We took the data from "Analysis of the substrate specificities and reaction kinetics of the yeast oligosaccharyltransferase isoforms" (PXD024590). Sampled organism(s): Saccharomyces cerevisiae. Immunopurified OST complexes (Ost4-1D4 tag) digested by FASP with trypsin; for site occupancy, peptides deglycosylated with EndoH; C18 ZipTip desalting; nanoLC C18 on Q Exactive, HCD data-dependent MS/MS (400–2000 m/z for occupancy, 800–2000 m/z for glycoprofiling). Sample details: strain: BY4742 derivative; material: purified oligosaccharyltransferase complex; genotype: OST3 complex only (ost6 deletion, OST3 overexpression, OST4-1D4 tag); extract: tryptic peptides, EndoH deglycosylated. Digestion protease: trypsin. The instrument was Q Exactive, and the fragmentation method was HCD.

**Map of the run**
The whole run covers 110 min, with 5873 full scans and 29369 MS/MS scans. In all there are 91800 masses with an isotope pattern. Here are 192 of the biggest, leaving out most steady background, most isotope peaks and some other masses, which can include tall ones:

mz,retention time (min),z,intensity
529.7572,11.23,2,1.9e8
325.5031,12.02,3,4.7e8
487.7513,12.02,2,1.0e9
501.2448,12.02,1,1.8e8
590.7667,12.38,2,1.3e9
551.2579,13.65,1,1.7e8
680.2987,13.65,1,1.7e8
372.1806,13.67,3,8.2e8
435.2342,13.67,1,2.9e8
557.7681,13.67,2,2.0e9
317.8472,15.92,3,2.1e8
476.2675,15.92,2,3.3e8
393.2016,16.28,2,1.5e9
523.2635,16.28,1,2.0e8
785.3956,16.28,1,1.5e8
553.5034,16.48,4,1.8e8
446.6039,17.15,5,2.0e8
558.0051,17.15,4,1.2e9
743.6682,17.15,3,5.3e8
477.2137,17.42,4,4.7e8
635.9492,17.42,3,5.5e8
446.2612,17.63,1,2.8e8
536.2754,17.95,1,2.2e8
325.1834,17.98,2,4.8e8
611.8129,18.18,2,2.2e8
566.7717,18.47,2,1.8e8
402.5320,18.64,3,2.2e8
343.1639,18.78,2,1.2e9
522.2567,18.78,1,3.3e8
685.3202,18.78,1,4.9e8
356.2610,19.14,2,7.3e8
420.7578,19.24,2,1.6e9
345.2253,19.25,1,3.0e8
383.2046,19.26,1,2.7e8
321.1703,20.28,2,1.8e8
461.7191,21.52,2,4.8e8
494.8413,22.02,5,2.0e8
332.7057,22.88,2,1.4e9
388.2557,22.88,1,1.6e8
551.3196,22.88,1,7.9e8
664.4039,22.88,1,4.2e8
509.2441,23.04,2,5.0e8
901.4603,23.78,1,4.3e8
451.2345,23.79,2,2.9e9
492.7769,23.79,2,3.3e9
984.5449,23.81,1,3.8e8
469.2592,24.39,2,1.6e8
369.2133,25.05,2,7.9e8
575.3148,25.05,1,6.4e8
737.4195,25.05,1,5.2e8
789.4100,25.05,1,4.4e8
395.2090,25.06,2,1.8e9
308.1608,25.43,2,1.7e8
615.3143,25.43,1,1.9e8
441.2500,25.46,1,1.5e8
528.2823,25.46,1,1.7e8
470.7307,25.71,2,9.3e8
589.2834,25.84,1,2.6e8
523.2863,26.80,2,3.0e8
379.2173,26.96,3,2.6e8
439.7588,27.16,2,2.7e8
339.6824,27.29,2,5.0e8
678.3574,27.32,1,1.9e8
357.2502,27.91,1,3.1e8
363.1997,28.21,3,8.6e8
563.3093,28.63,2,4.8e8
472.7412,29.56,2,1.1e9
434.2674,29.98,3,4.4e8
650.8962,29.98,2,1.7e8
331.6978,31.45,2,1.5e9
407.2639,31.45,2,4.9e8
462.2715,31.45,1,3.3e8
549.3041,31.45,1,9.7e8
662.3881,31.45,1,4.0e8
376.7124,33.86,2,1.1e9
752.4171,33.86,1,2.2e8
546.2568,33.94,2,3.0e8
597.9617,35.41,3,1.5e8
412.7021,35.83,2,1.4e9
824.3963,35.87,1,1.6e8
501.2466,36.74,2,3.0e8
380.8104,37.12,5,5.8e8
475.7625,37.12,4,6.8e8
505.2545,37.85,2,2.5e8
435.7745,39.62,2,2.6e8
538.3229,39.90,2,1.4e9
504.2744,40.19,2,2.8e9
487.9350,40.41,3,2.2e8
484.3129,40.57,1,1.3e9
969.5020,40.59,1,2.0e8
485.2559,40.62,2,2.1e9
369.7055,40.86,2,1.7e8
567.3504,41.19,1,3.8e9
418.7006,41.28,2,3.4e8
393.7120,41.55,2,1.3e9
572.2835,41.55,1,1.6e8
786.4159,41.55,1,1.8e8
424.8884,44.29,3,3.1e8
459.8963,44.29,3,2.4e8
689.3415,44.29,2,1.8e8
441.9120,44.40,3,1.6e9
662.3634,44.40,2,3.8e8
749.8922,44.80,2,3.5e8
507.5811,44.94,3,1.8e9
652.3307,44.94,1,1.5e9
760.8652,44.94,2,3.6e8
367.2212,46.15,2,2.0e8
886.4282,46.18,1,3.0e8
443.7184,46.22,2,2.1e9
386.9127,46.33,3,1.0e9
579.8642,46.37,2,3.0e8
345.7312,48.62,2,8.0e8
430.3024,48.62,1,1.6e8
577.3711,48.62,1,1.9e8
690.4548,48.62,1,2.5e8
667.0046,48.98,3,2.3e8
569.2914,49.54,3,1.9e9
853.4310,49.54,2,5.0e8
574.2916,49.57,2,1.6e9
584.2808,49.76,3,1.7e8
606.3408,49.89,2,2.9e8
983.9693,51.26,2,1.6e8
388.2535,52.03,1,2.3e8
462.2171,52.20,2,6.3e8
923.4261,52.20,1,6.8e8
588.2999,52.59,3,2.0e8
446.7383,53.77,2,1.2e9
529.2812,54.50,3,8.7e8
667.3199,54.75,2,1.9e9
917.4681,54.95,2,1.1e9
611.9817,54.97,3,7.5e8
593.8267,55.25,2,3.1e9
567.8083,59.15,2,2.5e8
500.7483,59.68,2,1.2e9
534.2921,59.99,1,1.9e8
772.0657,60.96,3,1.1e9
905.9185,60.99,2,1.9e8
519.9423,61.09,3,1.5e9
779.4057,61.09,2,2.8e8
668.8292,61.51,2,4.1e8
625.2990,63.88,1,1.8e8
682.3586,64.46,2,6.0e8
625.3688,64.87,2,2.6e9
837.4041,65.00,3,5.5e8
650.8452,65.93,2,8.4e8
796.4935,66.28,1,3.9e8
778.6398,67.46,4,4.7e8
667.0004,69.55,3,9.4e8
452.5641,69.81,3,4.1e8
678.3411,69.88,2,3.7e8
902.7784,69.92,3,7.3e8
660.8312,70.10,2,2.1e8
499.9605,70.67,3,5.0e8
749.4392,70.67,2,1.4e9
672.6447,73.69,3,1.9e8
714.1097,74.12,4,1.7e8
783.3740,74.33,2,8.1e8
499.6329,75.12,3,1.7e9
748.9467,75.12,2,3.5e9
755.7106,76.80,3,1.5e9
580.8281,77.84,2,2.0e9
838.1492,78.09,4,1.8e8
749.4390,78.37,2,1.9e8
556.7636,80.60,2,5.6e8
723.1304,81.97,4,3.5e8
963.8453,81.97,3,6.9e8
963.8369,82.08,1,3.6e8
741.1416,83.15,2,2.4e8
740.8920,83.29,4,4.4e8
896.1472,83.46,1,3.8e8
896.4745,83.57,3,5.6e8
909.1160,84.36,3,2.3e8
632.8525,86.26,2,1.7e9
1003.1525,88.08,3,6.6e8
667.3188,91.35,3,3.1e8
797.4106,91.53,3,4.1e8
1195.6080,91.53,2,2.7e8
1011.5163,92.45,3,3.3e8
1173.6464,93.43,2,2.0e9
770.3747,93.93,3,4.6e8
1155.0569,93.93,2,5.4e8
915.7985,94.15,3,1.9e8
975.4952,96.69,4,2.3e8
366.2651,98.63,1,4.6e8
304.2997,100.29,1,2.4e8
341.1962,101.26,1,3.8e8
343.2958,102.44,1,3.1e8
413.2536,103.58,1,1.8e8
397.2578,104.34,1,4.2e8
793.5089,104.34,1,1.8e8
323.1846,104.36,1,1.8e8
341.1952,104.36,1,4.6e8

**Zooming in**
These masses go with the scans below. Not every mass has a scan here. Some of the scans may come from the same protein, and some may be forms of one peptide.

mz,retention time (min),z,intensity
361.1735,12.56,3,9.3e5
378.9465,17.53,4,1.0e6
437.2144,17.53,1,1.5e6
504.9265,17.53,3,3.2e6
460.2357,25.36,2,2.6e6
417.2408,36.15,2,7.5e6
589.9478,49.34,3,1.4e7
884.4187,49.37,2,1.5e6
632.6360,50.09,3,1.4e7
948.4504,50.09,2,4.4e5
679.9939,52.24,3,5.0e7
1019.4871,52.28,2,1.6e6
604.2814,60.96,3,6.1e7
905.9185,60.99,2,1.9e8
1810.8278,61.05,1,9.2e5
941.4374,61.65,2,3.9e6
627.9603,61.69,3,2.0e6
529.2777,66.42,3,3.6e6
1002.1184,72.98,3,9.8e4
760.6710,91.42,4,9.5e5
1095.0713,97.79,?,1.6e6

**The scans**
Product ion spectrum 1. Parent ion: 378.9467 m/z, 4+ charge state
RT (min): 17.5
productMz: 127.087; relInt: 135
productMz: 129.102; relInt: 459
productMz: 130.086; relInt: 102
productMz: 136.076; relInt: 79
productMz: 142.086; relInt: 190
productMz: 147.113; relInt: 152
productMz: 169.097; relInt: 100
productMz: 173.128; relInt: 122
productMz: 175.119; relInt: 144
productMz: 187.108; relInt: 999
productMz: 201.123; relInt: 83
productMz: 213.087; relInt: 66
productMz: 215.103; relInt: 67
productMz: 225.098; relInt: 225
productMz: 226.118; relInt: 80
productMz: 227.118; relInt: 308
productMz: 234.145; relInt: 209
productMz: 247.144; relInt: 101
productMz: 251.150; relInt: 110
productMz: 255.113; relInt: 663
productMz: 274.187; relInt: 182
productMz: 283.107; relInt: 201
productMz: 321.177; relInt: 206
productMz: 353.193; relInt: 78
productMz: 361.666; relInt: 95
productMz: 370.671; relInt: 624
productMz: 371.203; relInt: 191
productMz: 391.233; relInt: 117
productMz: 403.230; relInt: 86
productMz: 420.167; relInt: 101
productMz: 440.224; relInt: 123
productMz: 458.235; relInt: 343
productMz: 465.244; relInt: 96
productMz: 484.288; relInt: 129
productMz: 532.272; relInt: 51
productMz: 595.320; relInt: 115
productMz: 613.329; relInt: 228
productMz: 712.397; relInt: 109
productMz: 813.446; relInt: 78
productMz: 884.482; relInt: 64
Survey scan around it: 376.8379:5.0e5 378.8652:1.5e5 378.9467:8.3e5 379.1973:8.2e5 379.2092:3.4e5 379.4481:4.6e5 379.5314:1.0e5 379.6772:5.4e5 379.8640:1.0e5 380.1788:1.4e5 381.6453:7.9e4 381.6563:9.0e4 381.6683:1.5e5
Plausible peptides:
  DVNGDKATVELHSK | high, 99%
Ions assigned: 187.11 a2 | 129.10 y1-18 | 613.33 y5 | 234.15 y2 | 371.20 y3 | 147.11 y1 | 484.29 y4 | 595.32 y5-18 | 712.40 y6 | 130.09 y1-17 | 353.19 y3-18 | 813.45 y7 | 215.10 b2 | 884.48 y8

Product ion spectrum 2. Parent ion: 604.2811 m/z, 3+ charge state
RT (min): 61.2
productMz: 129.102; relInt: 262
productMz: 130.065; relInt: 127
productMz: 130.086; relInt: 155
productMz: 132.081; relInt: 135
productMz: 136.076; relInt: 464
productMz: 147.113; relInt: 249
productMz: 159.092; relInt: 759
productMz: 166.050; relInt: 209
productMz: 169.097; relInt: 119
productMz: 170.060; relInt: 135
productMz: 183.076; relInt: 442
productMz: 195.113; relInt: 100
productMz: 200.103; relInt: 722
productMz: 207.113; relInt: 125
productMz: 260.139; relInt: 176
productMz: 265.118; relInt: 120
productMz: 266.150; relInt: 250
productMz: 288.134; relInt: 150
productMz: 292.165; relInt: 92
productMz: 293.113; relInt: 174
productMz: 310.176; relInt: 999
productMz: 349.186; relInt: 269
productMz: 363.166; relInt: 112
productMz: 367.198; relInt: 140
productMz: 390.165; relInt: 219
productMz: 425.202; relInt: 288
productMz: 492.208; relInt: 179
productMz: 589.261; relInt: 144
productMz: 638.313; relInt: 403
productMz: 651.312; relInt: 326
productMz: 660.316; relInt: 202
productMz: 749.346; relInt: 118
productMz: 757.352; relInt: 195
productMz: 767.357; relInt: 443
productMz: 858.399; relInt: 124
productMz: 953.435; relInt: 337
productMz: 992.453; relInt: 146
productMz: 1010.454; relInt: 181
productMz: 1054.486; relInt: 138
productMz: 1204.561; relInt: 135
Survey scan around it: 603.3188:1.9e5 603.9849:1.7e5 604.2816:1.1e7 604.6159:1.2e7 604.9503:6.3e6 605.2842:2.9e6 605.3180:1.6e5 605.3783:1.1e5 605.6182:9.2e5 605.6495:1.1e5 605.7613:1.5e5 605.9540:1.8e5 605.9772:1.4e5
Plausible peptides:
  AQYEPPATWENVDYK | high, 99%
Ions assigned: 310.18 y2 | 159.09 Imm-W | 200.10 b2 | 136.08 Imm-Y | 767.36 y6 | 183.08 b2-17 | 638.31 y5 | 953.44 y7 | 651.31 y11-18(2+) | 425.20 y3 | 129.10 y1-18 | 266.15 PPA internal | 147.11 y1 | 390.17 YEP internal | 660.32 y11(2+) | 757.35 b7 | 492.21 b4 | 260.14 TW-28 internal | 293.11 YE internal | 130.09 y1-17 | 288.13 TW internal | 589.26 b5 | 367.20 PPAT internal | 1054.49 y8 | 1204.56 y10-18 | 858.40 b8 | 265.12 YE-28 internal | 169.10 PA internal | 749.35 y6-18 | 363.17 b3 | 195.11 PP internal | 292.17 y2-18

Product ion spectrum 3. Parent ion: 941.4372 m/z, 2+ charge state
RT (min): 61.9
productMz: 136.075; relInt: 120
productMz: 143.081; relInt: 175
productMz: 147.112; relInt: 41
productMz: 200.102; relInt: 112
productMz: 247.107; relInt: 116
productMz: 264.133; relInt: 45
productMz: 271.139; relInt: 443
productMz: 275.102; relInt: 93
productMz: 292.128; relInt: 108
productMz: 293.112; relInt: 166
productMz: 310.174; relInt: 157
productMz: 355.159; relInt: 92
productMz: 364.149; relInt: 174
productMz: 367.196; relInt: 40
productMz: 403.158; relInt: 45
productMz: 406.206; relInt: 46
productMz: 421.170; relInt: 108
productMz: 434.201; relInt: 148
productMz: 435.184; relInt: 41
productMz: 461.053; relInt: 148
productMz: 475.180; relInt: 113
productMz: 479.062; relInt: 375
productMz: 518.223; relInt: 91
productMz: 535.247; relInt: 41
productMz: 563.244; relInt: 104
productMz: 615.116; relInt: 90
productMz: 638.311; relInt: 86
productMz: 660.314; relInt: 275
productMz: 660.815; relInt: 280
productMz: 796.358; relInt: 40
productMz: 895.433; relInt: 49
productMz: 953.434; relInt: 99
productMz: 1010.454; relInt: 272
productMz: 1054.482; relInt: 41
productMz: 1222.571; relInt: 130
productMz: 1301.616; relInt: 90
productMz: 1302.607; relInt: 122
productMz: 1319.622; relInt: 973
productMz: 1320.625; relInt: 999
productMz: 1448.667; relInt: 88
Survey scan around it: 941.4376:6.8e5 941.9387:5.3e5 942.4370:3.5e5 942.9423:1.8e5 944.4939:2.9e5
Relative to scan 2, the neutral mass is about 71.04 Da heavier. Shared peaks include that scan's y1, y2, y5, y7, y8 and y11(2+). Shifted by that mass: scan 2's b2 to 271.14 (b3 here), b3 to 434.20 (b4 here), b4 to 563.24 (b5 here).
Plausible peptides:
  AAQYEPPATWENVDYK | high, 99%
Ions assigned: 1320.63 y11 13C | 1319.62 y11 | 271.14 b3 | 660.82 y11(2+) 13C | 660.31 y11(2+) | 143.08 b2 | 293.11 YE internal | 310.17 y2 | 434.20 b4 | 1222.57 y10 | 136.08 Imm-Y | 200.10 AQ internal | 292.13 QY internal | 421.17 QYE internal | 563.24 b5 | 953.43 y7 | 275.10 YE-18 internal | 518.22 QYEP internal | 1301.62 y11-18 | 1448.67 y12 | 638.31 y5 | 406.21 a4 | 264.13 QY-28 internal | 403.16 QYE-18 internal | 1054.48 y8 | 147.11 y1 | 535.25 a5 | 367.20 PPAT internal

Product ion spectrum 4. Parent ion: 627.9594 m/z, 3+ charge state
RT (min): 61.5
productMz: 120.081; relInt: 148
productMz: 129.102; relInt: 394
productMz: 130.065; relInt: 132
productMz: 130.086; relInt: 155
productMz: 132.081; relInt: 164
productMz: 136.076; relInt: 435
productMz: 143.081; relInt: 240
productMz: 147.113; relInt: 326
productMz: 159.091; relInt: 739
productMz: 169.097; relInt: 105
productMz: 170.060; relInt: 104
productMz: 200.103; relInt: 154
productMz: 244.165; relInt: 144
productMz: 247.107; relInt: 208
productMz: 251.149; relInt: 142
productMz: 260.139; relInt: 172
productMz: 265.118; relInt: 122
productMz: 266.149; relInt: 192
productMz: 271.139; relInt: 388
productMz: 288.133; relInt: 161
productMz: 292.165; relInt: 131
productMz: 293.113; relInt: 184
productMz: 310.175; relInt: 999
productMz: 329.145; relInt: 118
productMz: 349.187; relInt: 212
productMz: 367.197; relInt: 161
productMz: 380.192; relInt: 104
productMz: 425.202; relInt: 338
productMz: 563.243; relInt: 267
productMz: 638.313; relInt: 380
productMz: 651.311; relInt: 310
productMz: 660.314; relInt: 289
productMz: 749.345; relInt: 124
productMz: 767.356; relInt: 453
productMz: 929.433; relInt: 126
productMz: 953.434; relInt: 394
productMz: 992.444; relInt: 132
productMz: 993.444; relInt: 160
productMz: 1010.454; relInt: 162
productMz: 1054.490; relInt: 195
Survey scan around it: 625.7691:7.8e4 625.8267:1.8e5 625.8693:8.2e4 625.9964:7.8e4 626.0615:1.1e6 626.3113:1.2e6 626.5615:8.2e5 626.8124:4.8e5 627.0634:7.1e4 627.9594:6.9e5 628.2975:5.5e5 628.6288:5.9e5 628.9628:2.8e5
Same neutral mass as scan 3, in a different charge state and at about the same time. The peaks in common include scan 3's b3, b5, y1, y2, y5, y7, y8 and y11(2+).
Plausible peptides:
  AAQYEPPATWENVDYK | high, 99%
Ions assigned: 310.18 y2 | 159.09 Imm-W | 767.36 y6 | 136.08 Imm-Y | 953.43 y7 | 129.10 y1-18 | 271.14 b3 | 638.31 y5 | 425.20 y3 | 147.11 y1 | 651.31 y11-18(2+) | 660.31 y11(2+) | 563.24 b5 | 143.08 b2 | 1054.49 y8 | 266.15 PPA internal | 293.11 YE internal | 260.14 TW-28 internal | 288.13 TW internal | 367.20 PPAT internal | 130.09 y1-17 | 200.10 AQ internal | 292.17 y2-18 | 929.43 b9 | 749.35 y6-18 | 265.12 YE-28 internal | 329.15 NVD internal | 169.10 PA internal

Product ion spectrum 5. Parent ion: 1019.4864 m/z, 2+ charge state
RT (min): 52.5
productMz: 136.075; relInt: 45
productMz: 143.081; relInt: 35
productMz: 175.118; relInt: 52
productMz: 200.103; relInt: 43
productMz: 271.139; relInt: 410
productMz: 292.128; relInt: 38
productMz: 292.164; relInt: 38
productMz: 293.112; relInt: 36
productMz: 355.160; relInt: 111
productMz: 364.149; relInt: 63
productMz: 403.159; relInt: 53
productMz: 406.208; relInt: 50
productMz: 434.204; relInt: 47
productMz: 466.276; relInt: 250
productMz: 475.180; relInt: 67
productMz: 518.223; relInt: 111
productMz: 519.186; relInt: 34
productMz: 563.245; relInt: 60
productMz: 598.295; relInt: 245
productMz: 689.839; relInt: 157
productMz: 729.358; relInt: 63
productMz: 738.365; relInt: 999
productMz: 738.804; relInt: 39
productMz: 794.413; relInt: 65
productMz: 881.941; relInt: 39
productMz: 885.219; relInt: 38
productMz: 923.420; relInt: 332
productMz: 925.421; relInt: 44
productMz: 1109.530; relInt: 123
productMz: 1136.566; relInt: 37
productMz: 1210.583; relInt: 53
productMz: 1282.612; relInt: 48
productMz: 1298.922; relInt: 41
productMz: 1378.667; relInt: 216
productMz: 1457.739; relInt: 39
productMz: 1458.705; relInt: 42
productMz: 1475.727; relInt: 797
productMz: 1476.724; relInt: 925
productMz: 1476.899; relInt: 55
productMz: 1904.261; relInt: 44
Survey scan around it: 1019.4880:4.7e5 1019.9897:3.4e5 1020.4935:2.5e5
Relative to scan 3, the neutral mass is about 156.10 Da heavier. Recurring here: that scan's b2, b3, b4 and b5. Moved by the same mass: that scan's y2 to 466.28 (y3 here), y5 to 794.41 (y6 here), y7 to 1109.53 (y8 here), y8 to 1210.58 (y9 here), y10 to 1378.67 (y11 here).
Plausible peptides:
  AAQYEPPATWENVDYKR | high, 99%
Ions assigned: 738.37 y12(2+) | 1476.72 y12 13C | 1475.73 y12 | 271.14 b3 | 923.42 b16-18(2+) | 466.28 y3 | 1378.67 y11 | 689.84 y11(2+) | 1109.53 y8 | 518.22 QYEP internal | 794.41 y6 | 729.36 y12-18(2+) | 563.25 b5 | 1210.58 y9 | 175.12 y1 | 406.21 a4 | 434.20 b4 | 136.08 Imm-Y | 200.10 AQ internal | 1458.71 y12-17 | 292.13 QY internal | 292.16 YK internal | 293.11 YE internal | 143.08 b2

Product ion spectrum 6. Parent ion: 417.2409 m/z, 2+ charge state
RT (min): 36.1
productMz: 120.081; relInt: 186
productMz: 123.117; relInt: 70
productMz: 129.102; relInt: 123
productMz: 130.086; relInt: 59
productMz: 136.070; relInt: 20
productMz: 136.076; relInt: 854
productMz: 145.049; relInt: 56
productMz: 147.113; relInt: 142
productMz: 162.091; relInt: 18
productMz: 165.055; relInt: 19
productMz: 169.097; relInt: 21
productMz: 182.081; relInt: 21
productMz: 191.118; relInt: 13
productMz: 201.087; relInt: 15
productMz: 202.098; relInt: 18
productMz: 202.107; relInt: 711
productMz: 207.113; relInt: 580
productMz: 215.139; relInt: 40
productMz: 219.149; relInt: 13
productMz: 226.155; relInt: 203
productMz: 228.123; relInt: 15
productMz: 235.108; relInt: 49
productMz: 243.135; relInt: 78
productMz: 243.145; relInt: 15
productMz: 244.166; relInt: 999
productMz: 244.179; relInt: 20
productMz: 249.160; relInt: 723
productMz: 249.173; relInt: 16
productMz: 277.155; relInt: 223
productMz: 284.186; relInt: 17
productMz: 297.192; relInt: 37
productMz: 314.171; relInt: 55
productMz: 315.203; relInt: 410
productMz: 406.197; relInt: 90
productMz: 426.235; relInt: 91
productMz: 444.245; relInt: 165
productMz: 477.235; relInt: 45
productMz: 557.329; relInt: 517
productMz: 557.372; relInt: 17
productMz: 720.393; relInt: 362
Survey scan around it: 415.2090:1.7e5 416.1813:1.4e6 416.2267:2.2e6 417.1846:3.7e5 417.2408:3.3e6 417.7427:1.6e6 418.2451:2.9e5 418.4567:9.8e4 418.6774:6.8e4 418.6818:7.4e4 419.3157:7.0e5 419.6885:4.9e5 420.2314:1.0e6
Plausible peptides:
  IYIEAPK | high, 99%
Ions assigned: 244.17 y2 | 136.08 Imm-Y | 249.16 a2 | 557.33 y5 | 315.20 y3 | 720.39 y6 | 277.16 b2 | 226.16 y2-18 | 444.25 y4 | 147.11 y1 | 129.10 y1-18 | 426.24 y4-18 | 406.20 YIE internal | 243.14 IE internal | 130.09 y1-17 | 314.17 IEA internal | 477.24 YIEA internal | 215.14 IE-28 internal | 297.19 y3-18 | 169.10 AP internal | 201.09 EA internal

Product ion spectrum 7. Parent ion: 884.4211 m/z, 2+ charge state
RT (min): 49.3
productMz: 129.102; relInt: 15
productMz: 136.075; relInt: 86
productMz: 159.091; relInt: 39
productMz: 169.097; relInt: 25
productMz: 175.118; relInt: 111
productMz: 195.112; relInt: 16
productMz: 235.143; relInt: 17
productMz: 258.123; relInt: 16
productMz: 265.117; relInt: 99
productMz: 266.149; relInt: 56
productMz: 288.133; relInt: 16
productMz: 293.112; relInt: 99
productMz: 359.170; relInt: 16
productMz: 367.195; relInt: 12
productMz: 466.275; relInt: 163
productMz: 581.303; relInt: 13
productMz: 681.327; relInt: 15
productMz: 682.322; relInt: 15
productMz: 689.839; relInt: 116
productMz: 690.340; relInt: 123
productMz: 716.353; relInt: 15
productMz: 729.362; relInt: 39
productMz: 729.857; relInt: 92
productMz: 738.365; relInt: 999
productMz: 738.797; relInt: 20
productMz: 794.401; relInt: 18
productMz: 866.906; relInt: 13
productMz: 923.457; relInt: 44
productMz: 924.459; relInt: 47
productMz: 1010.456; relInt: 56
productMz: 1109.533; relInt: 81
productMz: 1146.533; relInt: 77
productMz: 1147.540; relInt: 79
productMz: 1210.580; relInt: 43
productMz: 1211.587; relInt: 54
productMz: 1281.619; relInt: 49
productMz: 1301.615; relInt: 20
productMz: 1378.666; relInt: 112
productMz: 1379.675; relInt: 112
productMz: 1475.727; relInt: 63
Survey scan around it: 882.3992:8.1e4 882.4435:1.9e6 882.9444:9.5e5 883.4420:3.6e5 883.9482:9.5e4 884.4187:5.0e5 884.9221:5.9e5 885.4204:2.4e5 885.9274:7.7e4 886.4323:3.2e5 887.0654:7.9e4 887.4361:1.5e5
Compared with scan 5, this peptide measures about 270.13 Da lighter. Recurring here: that scan's y1, y3, y8, y9, y11, y11(2+), y12 and y12(2+). Shifted by that mass: that scan's b5 to 293.11 (b2 here).
Plausible peptides:
  YEPPATWENVDYKR | high, 99%
Ions assigned: 738.37 y12(2+) | 466.28 y3 | 690.34 y11(2+) 13C | 689.84 y11(2+) | 1379.68 y11 13C | 1378.67 y11 | 175.12 y1 | 265.12 a2 | 293.11 b2 | 729.86 y12-17(2+) | 136.08 Imm-Y | 1109.53 y8 | 1475.73 y12 | 266.15 PPA internal | 1211.59 y9 13C | 1281.62 y10 | 924.46 y7 13C | 923.46 y7 | 1210.58 y9 | 729.36 y12-18(2+) | 159.09 Imm-W | 169.10 PA internal | 288.13 TW internal | 359.17 ATW internal | 195.11 PP internal | 681.33 y11-17(2+) | 682.32 PPATWE internal | 581.30 y4 | 367.20 PPAT internal

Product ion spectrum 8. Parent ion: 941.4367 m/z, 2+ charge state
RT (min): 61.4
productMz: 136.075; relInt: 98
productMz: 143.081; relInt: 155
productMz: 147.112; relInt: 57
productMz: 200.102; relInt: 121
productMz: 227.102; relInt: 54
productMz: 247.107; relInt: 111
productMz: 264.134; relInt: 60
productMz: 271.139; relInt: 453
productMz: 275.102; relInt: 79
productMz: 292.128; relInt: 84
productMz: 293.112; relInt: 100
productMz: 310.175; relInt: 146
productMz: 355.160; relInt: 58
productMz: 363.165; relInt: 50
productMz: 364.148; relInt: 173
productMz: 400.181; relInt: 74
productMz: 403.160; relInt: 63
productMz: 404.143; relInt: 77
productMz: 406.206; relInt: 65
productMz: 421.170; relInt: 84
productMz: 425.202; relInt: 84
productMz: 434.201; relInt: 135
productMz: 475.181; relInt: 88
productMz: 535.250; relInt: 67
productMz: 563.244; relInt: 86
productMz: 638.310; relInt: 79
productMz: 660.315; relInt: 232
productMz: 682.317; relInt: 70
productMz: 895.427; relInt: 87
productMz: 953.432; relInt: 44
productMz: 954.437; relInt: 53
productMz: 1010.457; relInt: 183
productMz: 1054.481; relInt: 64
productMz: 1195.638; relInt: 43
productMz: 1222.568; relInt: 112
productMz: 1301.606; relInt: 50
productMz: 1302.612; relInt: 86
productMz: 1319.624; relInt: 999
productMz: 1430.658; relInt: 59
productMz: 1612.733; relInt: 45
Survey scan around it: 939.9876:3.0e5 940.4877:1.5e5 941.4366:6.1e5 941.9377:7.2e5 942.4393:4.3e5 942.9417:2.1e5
The same precursor as scan 3. The peaks in common include scan 3's y1, y2, y5, y7, y8, y10, y11 and y11(2+).
Plausible peptides:
  AAQYEPPATWENVDYK | high, 99%
Ions assigned: 1319.62 y11 | 271.14 b3 | 660.32 y11(2+) | 143.08 b2 | 310.18 y2 | 434.20 b4 | 200.10 AQ internal | 1222.57 y10 | 293.11 YE internal | 136.08 Imm-Y | 563.24 b5 | 425.20 y3 | 292.13 QY internal | 421.17 QYE internal | 275.10 YE-18 internal | 638.31 y5 | 682.32 PPATWE internal | 535.25 a5 | 406.21 a4 | 1054.48 y8 | 403.16 QYE-18 internal | 264.13 QY-28 internal | 1430.66 y12-18 | 147.11 y1 | 227.10 EP internal | 954.44 y7 13C | 363.17 AQY internal | 1301.61 y11-18 | 953.43 y7

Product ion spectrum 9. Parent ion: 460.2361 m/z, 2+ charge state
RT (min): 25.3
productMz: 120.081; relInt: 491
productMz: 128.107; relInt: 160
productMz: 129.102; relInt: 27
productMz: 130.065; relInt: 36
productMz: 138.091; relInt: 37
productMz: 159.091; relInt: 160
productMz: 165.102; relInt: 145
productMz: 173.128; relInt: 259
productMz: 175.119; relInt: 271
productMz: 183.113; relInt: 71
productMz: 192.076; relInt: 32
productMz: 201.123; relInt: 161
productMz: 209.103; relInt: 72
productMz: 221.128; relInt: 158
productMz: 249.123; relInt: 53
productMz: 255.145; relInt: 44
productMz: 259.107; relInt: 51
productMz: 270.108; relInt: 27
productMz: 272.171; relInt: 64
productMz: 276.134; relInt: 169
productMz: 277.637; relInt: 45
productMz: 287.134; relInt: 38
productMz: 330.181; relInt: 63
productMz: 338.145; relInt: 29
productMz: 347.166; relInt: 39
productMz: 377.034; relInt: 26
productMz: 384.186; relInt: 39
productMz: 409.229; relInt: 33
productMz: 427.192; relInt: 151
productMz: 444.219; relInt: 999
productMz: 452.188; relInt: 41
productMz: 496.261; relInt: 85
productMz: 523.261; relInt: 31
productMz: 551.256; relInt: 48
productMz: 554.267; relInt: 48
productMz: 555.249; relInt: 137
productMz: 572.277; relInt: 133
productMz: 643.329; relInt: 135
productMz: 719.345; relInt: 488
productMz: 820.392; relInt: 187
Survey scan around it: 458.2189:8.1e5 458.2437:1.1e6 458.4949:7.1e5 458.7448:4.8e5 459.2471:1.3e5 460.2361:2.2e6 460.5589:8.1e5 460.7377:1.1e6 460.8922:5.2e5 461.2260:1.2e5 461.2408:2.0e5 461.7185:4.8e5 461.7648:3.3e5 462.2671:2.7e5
Plausible peptides:
  VTFQPGDR | high, 99%
Ions assigned: 444.22 y4 | 120.08 Imm-F | 719.35 y6 | 175.12 y1 | 173.13 a2 | 820.39 y7 | 276.13 FQ internal | 201.12 b2 | 221.13 TF-28 internal | 427.19 y4-17 | 555.25 y5-17 | 572.28 y5 | 183.11 b2-18 | 330.18 b3-18 | 249.12 TF internal | 554.27 y5-18 | 277.64 y5-18(2+) | 347.17 y3 | 270.11 PGD internal

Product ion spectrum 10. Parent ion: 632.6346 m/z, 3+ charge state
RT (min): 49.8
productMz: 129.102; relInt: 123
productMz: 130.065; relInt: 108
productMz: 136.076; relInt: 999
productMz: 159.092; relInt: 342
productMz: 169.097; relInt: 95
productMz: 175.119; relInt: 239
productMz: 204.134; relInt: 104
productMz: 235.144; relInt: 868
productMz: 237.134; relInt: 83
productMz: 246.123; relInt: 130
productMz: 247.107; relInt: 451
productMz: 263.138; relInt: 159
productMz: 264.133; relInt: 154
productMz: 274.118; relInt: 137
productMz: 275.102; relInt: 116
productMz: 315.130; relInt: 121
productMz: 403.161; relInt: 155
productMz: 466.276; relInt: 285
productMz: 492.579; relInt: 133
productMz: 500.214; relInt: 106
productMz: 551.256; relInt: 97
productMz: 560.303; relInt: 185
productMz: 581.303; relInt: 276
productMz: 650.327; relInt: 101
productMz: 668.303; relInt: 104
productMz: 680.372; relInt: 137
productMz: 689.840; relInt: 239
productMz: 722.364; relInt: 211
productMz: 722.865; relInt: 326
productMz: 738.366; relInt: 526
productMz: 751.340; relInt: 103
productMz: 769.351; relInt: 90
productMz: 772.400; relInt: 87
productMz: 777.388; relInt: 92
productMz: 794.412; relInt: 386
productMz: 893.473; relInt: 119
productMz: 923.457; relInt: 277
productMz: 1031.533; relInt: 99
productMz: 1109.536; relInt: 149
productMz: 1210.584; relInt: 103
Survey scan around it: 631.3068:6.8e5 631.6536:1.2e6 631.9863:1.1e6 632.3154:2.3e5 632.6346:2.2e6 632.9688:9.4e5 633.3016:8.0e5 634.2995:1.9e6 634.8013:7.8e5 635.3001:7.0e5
Compared with scan 7, this peptide measures about 128.05 Da heavier. The peaks in common include that scan's y1, y3, y4, y7, y8, y9, y11(2+) and y12(2+).
Plausible peptides:
  QYEPPATWENVDYKR | high, 99%
Ions assigned: 136.08 Imm-Y | 738.37 y12(2+) | 794.41 y6 | 159.09 Imm-W | 466.28 y3 | 923.46 y7 | 581.30 y4 | 689.84 y11(2+) | 175.12 y1 | 403.16 b3-18 | 264.13 a2 | 1109.54 y8 | 680.37 y5 | 274.12 b2-18 | 492.58 y12(3+) | 275.10 b2-17 | 500.21 b4-18 | 668.30 b6-18 | 1210.58 y9 | 169.10 PA internal | 777.39 y6-17 | 769.35 b7-18

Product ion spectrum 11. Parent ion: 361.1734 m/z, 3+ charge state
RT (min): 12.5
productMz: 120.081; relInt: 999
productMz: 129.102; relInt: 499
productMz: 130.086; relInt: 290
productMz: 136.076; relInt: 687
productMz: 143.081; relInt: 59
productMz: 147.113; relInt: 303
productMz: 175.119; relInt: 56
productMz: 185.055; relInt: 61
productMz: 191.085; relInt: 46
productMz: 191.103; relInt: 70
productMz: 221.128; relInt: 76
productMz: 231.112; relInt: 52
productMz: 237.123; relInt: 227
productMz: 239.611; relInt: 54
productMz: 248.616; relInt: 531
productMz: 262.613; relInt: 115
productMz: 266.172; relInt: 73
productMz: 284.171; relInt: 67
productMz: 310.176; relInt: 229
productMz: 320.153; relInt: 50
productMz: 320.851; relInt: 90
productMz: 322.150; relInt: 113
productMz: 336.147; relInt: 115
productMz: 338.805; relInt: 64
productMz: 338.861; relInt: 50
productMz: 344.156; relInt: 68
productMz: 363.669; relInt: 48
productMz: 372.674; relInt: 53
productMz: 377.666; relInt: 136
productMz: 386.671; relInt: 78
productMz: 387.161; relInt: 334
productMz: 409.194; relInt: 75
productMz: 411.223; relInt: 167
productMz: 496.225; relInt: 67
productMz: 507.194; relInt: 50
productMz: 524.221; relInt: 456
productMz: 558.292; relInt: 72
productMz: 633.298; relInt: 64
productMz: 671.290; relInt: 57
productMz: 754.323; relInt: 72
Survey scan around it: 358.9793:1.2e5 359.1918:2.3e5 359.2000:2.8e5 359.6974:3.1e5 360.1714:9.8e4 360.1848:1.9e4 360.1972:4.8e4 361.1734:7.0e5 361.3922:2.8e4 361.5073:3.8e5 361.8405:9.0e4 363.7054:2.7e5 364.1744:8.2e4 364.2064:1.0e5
Plausible peptides:
  DDRHFTYK | high, 99%
Ions assigned: 120.08 Imm-F | 136.08 Imm-Y | 129.10 y1-18 | 524.22 b4 | 387.16 b3 | 147.11 y1 | 130.09 y1-17 | 310.18 y2 | 411.22 y3 | 377.67 b6-18(2+) | 336.15 b5(2+) | 262.61 b4(2+) | 386.67 b6(2+) | 409.19 DRH internal | 558.29 y4 | 754.32 b6-18 | 496.23 a4 | 671.29 b5 | 507.19 b4-17

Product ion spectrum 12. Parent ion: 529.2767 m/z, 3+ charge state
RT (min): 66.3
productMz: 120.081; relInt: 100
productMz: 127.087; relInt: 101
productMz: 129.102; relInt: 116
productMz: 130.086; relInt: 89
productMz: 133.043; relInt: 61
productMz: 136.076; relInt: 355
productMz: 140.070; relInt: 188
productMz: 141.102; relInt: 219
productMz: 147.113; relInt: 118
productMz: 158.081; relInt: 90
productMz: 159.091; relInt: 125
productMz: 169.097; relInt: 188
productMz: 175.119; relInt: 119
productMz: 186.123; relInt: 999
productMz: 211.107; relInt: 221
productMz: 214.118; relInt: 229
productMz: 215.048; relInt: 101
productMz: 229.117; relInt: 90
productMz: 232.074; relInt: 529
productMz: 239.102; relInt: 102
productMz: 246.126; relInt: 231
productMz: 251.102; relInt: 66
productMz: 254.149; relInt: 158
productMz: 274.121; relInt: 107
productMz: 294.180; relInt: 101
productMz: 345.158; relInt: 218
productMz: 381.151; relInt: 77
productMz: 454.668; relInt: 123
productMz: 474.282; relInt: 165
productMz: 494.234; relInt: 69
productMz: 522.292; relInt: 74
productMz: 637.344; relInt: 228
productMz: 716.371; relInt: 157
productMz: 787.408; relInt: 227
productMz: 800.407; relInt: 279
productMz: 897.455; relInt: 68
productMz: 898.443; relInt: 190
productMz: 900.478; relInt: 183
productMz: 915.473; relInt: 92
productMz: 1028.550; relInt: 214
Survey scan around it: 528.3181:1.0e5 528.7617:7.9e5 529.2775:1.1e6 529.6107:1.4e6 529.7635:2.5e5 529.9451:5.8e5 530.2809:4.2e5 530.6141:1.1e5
Plausible peptides:
  NVAC[Carbamidomethyl]IIQAGHDIFK | high, 99%
Ions assigned: 186.12 a2 | 214.12 b2 | 787.41 y7 | 345.16 AC[Carbamidomethyl]I internal | 1028.55 y9 | 898.44 y8-17 | 716.37 y6 | 147.11 y1 | 129.10 y1-18 | 294.18 y2 | 120.08 Imm-F | 915.47 y8 | 130.09 y1-17 | 381.15 AGHD internal | 522.29 y4 | 897.46 y8-18 | 133.04 Imm-C(cam)

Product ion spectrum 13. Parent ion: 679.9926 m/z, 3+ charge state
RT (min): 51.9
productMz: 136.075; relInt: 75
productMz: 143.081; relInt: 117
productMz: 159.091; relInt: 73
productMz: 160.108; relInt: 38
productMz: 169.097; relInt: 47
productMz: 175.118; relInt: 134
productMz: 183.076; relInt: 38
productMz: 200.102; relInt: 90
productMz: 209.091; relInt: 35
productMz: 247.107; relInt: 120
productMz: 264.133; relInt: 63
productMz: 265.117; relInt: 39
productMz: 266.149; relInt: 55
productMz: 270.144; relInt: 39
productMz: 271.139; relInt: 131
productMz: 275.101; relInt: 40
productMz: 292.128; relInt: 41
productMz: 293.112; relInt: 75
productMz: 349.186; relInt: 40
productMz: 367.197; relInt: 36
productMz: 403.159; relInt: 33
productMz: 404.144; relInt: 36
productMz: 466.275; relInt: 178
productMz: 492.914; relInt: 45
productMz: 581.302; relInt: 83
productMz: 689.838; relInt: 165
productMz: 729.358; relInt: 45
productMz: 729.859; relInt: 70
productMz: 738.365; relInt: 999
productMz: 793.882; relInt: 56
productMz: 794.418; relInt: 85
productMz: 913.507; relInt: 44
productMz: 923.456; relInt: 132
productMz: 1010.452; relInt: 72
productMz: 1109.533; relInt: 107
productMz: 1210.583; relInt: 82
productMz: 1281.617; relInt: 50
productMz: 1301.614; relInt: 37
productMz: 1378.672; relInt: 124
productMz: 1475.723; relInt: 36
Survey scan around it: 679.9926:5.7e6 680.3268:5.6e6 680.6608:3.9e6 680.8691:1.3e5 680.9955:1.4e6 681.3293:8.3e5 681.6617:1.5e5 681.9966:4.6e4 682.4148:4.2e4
The same neutral mass as scan 5, at another charge. Recurring here: that scan's y3, y6, y8, y9, y11, y11(2+), y12 and y12(2+).
Plausible peptides:
  AAQYEPPATWENVDYKR | high, 99%
Ions assigned: 738.37 y12(2+) | 466.28 y3 | 689.84 y11(2+) | 175.12 y1 | 923.46 y7 | 271.14 b3 | 1378.67 y11 | 143.08 b2 | 1109.53 y8 | 200.10 AQ internal | 794.42 y6 | 581.30 y4 | 1210.58 y9 | 293.11 YE internal | 136.08 Imm-Y | 159.09 Imm-W | 729.86 y12-17(2+) | 264.13 QY-28 internal | 793.88 y13-18(2+) | 266.15 PPA internal | 1281.62 y10 | 169.10 PA internal | 729.36 y12-18(2+) | 292.13 QY internal | 275.10 YE-18 internal | 265.12 YE-28 internal | 270.14 PAT internal | 1475.72 y12 | 367.20 PPAT internal

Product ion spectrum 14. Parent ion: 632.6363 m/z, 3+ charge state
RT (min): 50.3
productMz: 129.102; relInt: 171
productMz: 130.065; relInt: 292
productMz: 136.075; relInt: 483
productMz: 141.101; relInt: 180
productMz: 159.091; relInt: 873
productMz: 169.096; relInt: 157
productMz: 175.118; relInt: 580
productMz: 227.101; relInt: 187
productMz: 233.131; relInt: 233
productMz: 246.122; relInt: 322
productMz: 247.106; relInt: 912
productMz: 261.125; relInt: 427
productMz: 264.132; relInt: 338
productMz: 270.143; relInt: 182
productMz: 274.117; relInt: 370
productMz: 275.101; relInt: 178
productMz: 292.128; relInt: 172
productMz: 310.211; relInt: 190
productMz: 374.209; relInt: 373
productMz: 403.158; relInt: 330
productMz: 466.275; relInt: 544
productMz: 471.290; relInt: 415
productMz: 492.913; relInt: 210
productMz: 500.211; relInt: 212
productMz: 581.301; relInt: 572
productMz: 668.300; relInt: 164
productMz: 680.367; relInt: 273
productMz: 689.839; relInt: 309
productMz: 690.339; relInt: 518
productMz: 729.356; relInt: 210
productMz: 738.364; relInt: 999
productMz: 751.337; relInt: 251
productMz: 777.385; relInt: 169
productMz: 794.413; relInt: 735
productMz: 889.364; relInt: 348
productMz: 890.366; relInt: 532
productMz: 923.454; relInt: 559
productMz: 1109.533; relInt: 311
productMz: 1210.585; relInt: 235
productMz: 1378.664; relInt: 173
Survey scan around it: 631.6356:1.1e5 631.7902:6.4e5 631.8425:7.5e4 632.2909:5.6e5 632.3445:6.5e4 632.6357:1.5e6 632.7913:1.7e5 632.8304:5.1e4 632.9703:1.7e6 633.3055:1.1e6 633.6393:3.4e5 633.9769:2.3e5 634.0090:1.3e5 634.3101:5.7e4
The same precursor as scan 10. Recurring here: scan 10's y4, y5, y6, y7, y8, y9, y11(2+) and y12(2+).
Plausible peptides:
  QYEPPATWENVDYKR | high, 99%
Ions assigned: 738.36 y12(2+) | 159.09 Imm-W | 794.41 y6 | 175.12 y1 | 581.30 y4 | 923.45 y7 | 466.28 y3 | 690.34 y11(2+) 13C | 136.08 Imm-Y | 274.12 b2-18 | 264.13 a2 | 403.16 b3-18 | 1109.53 y8 | 689.84 y11(2+) | 680.37 y5 | 1210.59 y9 | 500.21 b4-18 | 729.36 y12-18(2+) | 227.10 EP internal | 270.14 PAT internal | 141.10 PA-28 internal | 275.10 b2-17 | 1378.66 y11 | 292.13 b2 | 777.39 y6-17 | 668.30 b6-18 | 169.10 PA internal

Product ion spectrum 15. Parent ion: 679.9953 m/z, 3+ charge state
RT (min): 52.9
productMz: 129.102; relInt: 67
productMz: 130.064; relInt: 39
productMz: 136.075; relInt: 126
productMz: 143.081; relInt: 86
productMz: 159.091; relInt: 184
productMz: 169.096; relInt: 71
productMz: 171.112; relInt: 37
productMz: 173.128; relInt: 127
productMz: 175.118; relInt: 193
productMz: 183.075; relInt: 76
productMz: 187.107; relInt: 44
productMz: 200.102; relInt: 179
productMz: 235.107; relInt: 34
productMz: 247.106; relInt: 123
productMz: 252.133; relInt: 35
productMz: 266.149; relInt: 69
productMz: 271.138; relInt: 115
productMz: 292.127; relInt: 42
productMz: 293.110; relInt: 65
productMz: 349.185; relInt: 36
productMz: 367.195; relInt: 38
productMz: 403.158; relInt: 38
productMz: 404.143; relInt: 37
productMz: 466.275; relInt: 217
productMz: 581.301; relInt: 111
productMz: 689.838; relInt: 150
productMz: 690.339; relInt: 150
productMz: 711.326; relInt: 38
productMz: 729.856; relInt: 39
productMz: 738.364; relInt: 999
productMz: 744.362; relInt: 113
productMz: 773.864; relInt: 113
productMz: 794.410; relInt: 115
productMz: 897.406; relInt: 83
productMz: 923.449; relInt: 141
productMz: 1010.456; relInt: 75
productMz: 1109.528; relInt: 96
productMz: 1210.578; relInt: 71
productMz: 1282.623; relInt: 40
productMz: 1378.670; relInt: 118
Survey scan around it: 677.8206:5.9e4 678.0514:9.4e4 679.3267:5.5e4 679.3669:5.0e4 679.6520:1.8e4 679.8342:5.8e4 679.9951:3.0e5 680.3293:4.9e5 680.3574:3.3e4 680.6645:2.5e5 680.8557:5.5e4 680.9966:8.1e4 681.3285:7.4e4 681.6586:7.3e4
Same neutral mass as scan 5, at another charge and at about the same time. Shared peaks include that scan's y1, y3, y6, y8, y9, y11, y11(2+) and y12(2+).
Plausible peptides:
  AAQYEPPATWENVDYKR | high, 99%
Ions assigned: 738.36 y12(2+) | 466.28 y3 | 175.12 y1 | 159.09 Imm-W | 200.10 AQ internal | 690.34 y11(2+) 13C | 689.84 y11(2+) | 923.45 y7 | 136.08 Imm-Y | 1378.67 y11 | 271.14 b3 | 794.41 y6 | 581.30 y4 | 1109.53 y8 | 143.08 b2 | 1210.58 y9 | 169.10 PA internal | 266.15 PPA internal | 293.11 YE internal | 292.13 QY internal | 729.86 y12-17(2+) | 367.20 PPAT internal

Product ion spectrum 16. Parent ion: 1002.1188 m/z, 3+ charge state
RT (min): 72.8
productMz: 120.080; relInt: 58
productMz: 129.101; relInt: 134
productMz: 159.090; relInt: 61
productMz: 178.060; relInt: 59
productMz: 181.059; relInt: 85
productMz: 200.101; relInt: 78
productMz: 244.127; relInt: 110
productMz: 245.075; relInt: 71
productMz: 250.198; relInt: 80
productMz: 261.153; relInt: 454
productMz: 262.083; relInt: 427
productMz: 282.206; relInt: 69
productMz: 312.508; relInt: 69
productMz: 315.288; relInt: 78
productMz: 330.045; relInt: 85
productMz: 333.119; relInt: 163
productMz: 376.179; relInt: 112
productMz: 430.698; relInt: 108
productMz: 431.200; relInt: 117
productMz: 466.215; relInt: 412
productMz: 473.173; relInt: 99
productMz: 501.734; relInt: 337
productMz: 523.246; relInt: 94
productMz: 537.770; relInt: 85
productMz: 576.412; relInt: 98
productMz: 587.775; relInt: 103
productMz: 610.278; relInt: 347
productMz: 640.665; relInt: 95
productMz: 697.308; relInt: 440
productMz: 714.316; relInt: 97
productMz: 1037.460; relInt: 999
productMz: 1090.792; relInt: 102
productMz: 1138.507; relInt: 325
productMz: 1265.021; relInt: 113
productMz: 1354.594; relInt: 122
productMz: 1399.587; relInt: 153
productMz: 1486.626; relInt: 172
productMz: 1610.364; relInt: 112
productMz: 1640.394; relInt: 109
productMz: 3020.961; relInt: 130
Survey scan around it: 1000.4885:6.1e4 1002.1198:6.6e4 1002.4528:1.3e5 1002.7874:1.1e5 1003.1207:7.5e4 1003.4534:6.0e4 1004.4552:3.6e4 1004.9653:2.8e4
Plausible peptides:
  NM[Oxidation]ATGGIAAGAAATSSGLSGGM[Oxidation]TPGWSSFDGGK | fairly high, 90%
Ions assigned: 1037.46 y10 | 261.15 y3 | 697.31 y7 | 262.08 b2 | 610.28 y6 | 1138.51 y11 | 1486.63 y15 | 333.12 b3 | 1399.59 y14 | 129.10 y1-18 | 376.18 y4 | 244.13 y3-17 | 473.17 b5-18 | 714.32 b8-18 | 523.25 y5 | 200.10 AAG internal | 159.09 Imm-W | 120.08 Imm-F

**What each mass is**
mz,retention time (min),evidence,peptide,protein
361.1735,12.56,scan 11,DDRHFTYK,SPT5
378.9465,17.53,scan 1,DVNGDKATVELHSK,SPT5
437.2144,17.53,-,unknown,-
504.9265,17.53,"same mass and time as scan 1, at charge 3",DVNGDKATVELHSK,SPT5
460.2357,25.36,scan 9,VTFQPGDR,SPT5
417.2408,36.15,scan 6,IYIEAPK,SPT5
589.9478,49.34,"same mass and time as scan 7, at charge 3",YEPPATWENVDYKR,OST1
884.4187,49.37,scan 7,YEPPATWENVDYKR,OST1
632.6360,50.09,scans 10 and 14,QYEPPATWENVDYKR,OST1
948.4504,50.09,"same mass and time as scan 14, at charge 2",QYEPPATWENVDYKR,OST1
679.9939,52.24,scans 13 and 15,AAQYEPPATWENVDYKR,OST1
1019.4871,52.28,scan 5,AAQYEPPATWENVDYKR,OST1
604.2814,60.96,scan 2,AQYEPPATWENVDYK,OST1
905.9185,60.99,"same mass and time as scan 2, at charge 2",AQYEPPATWENVDYK,OST1
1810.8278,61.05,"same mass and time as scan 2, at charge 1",AQYEPPATWENVDYK,OST1
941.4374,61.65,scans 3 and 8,AAQYEPPATWENVDYK,OST1
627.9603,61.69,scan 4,AAQYEPPATWENVDYK,OST1
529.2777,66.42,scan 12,NVAC[Carbamidomethyl]IIQAGHDIFK,SPT5
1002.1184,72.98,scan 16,NM[Oxidation]ATGGIAAGAAATSSGLSGGM[Oxidation]TPGWSSFDGGK,SPT5
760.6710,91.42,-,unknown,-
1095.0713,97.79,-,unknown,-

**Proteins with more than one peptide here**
- Scans 1, 6, 9, 11, 12 and 16: 6 peptides of Transcription elongation factor SPT5 (SPT5, P27692). These scans cover residues 335-341, 468-475, 532-539, 655-668, 821-834 and 883-915 of its 1063 residues.
- Scans 2, 3, 4, 5, 7, 8, 10, 13, 14 and 15: 5 peptides of Dolichyl-diphosphooligosaccharide--protein glycosyltransferase subunit 1 (OST1, P41543). These scans cover residues 22-38 of its 476 residues.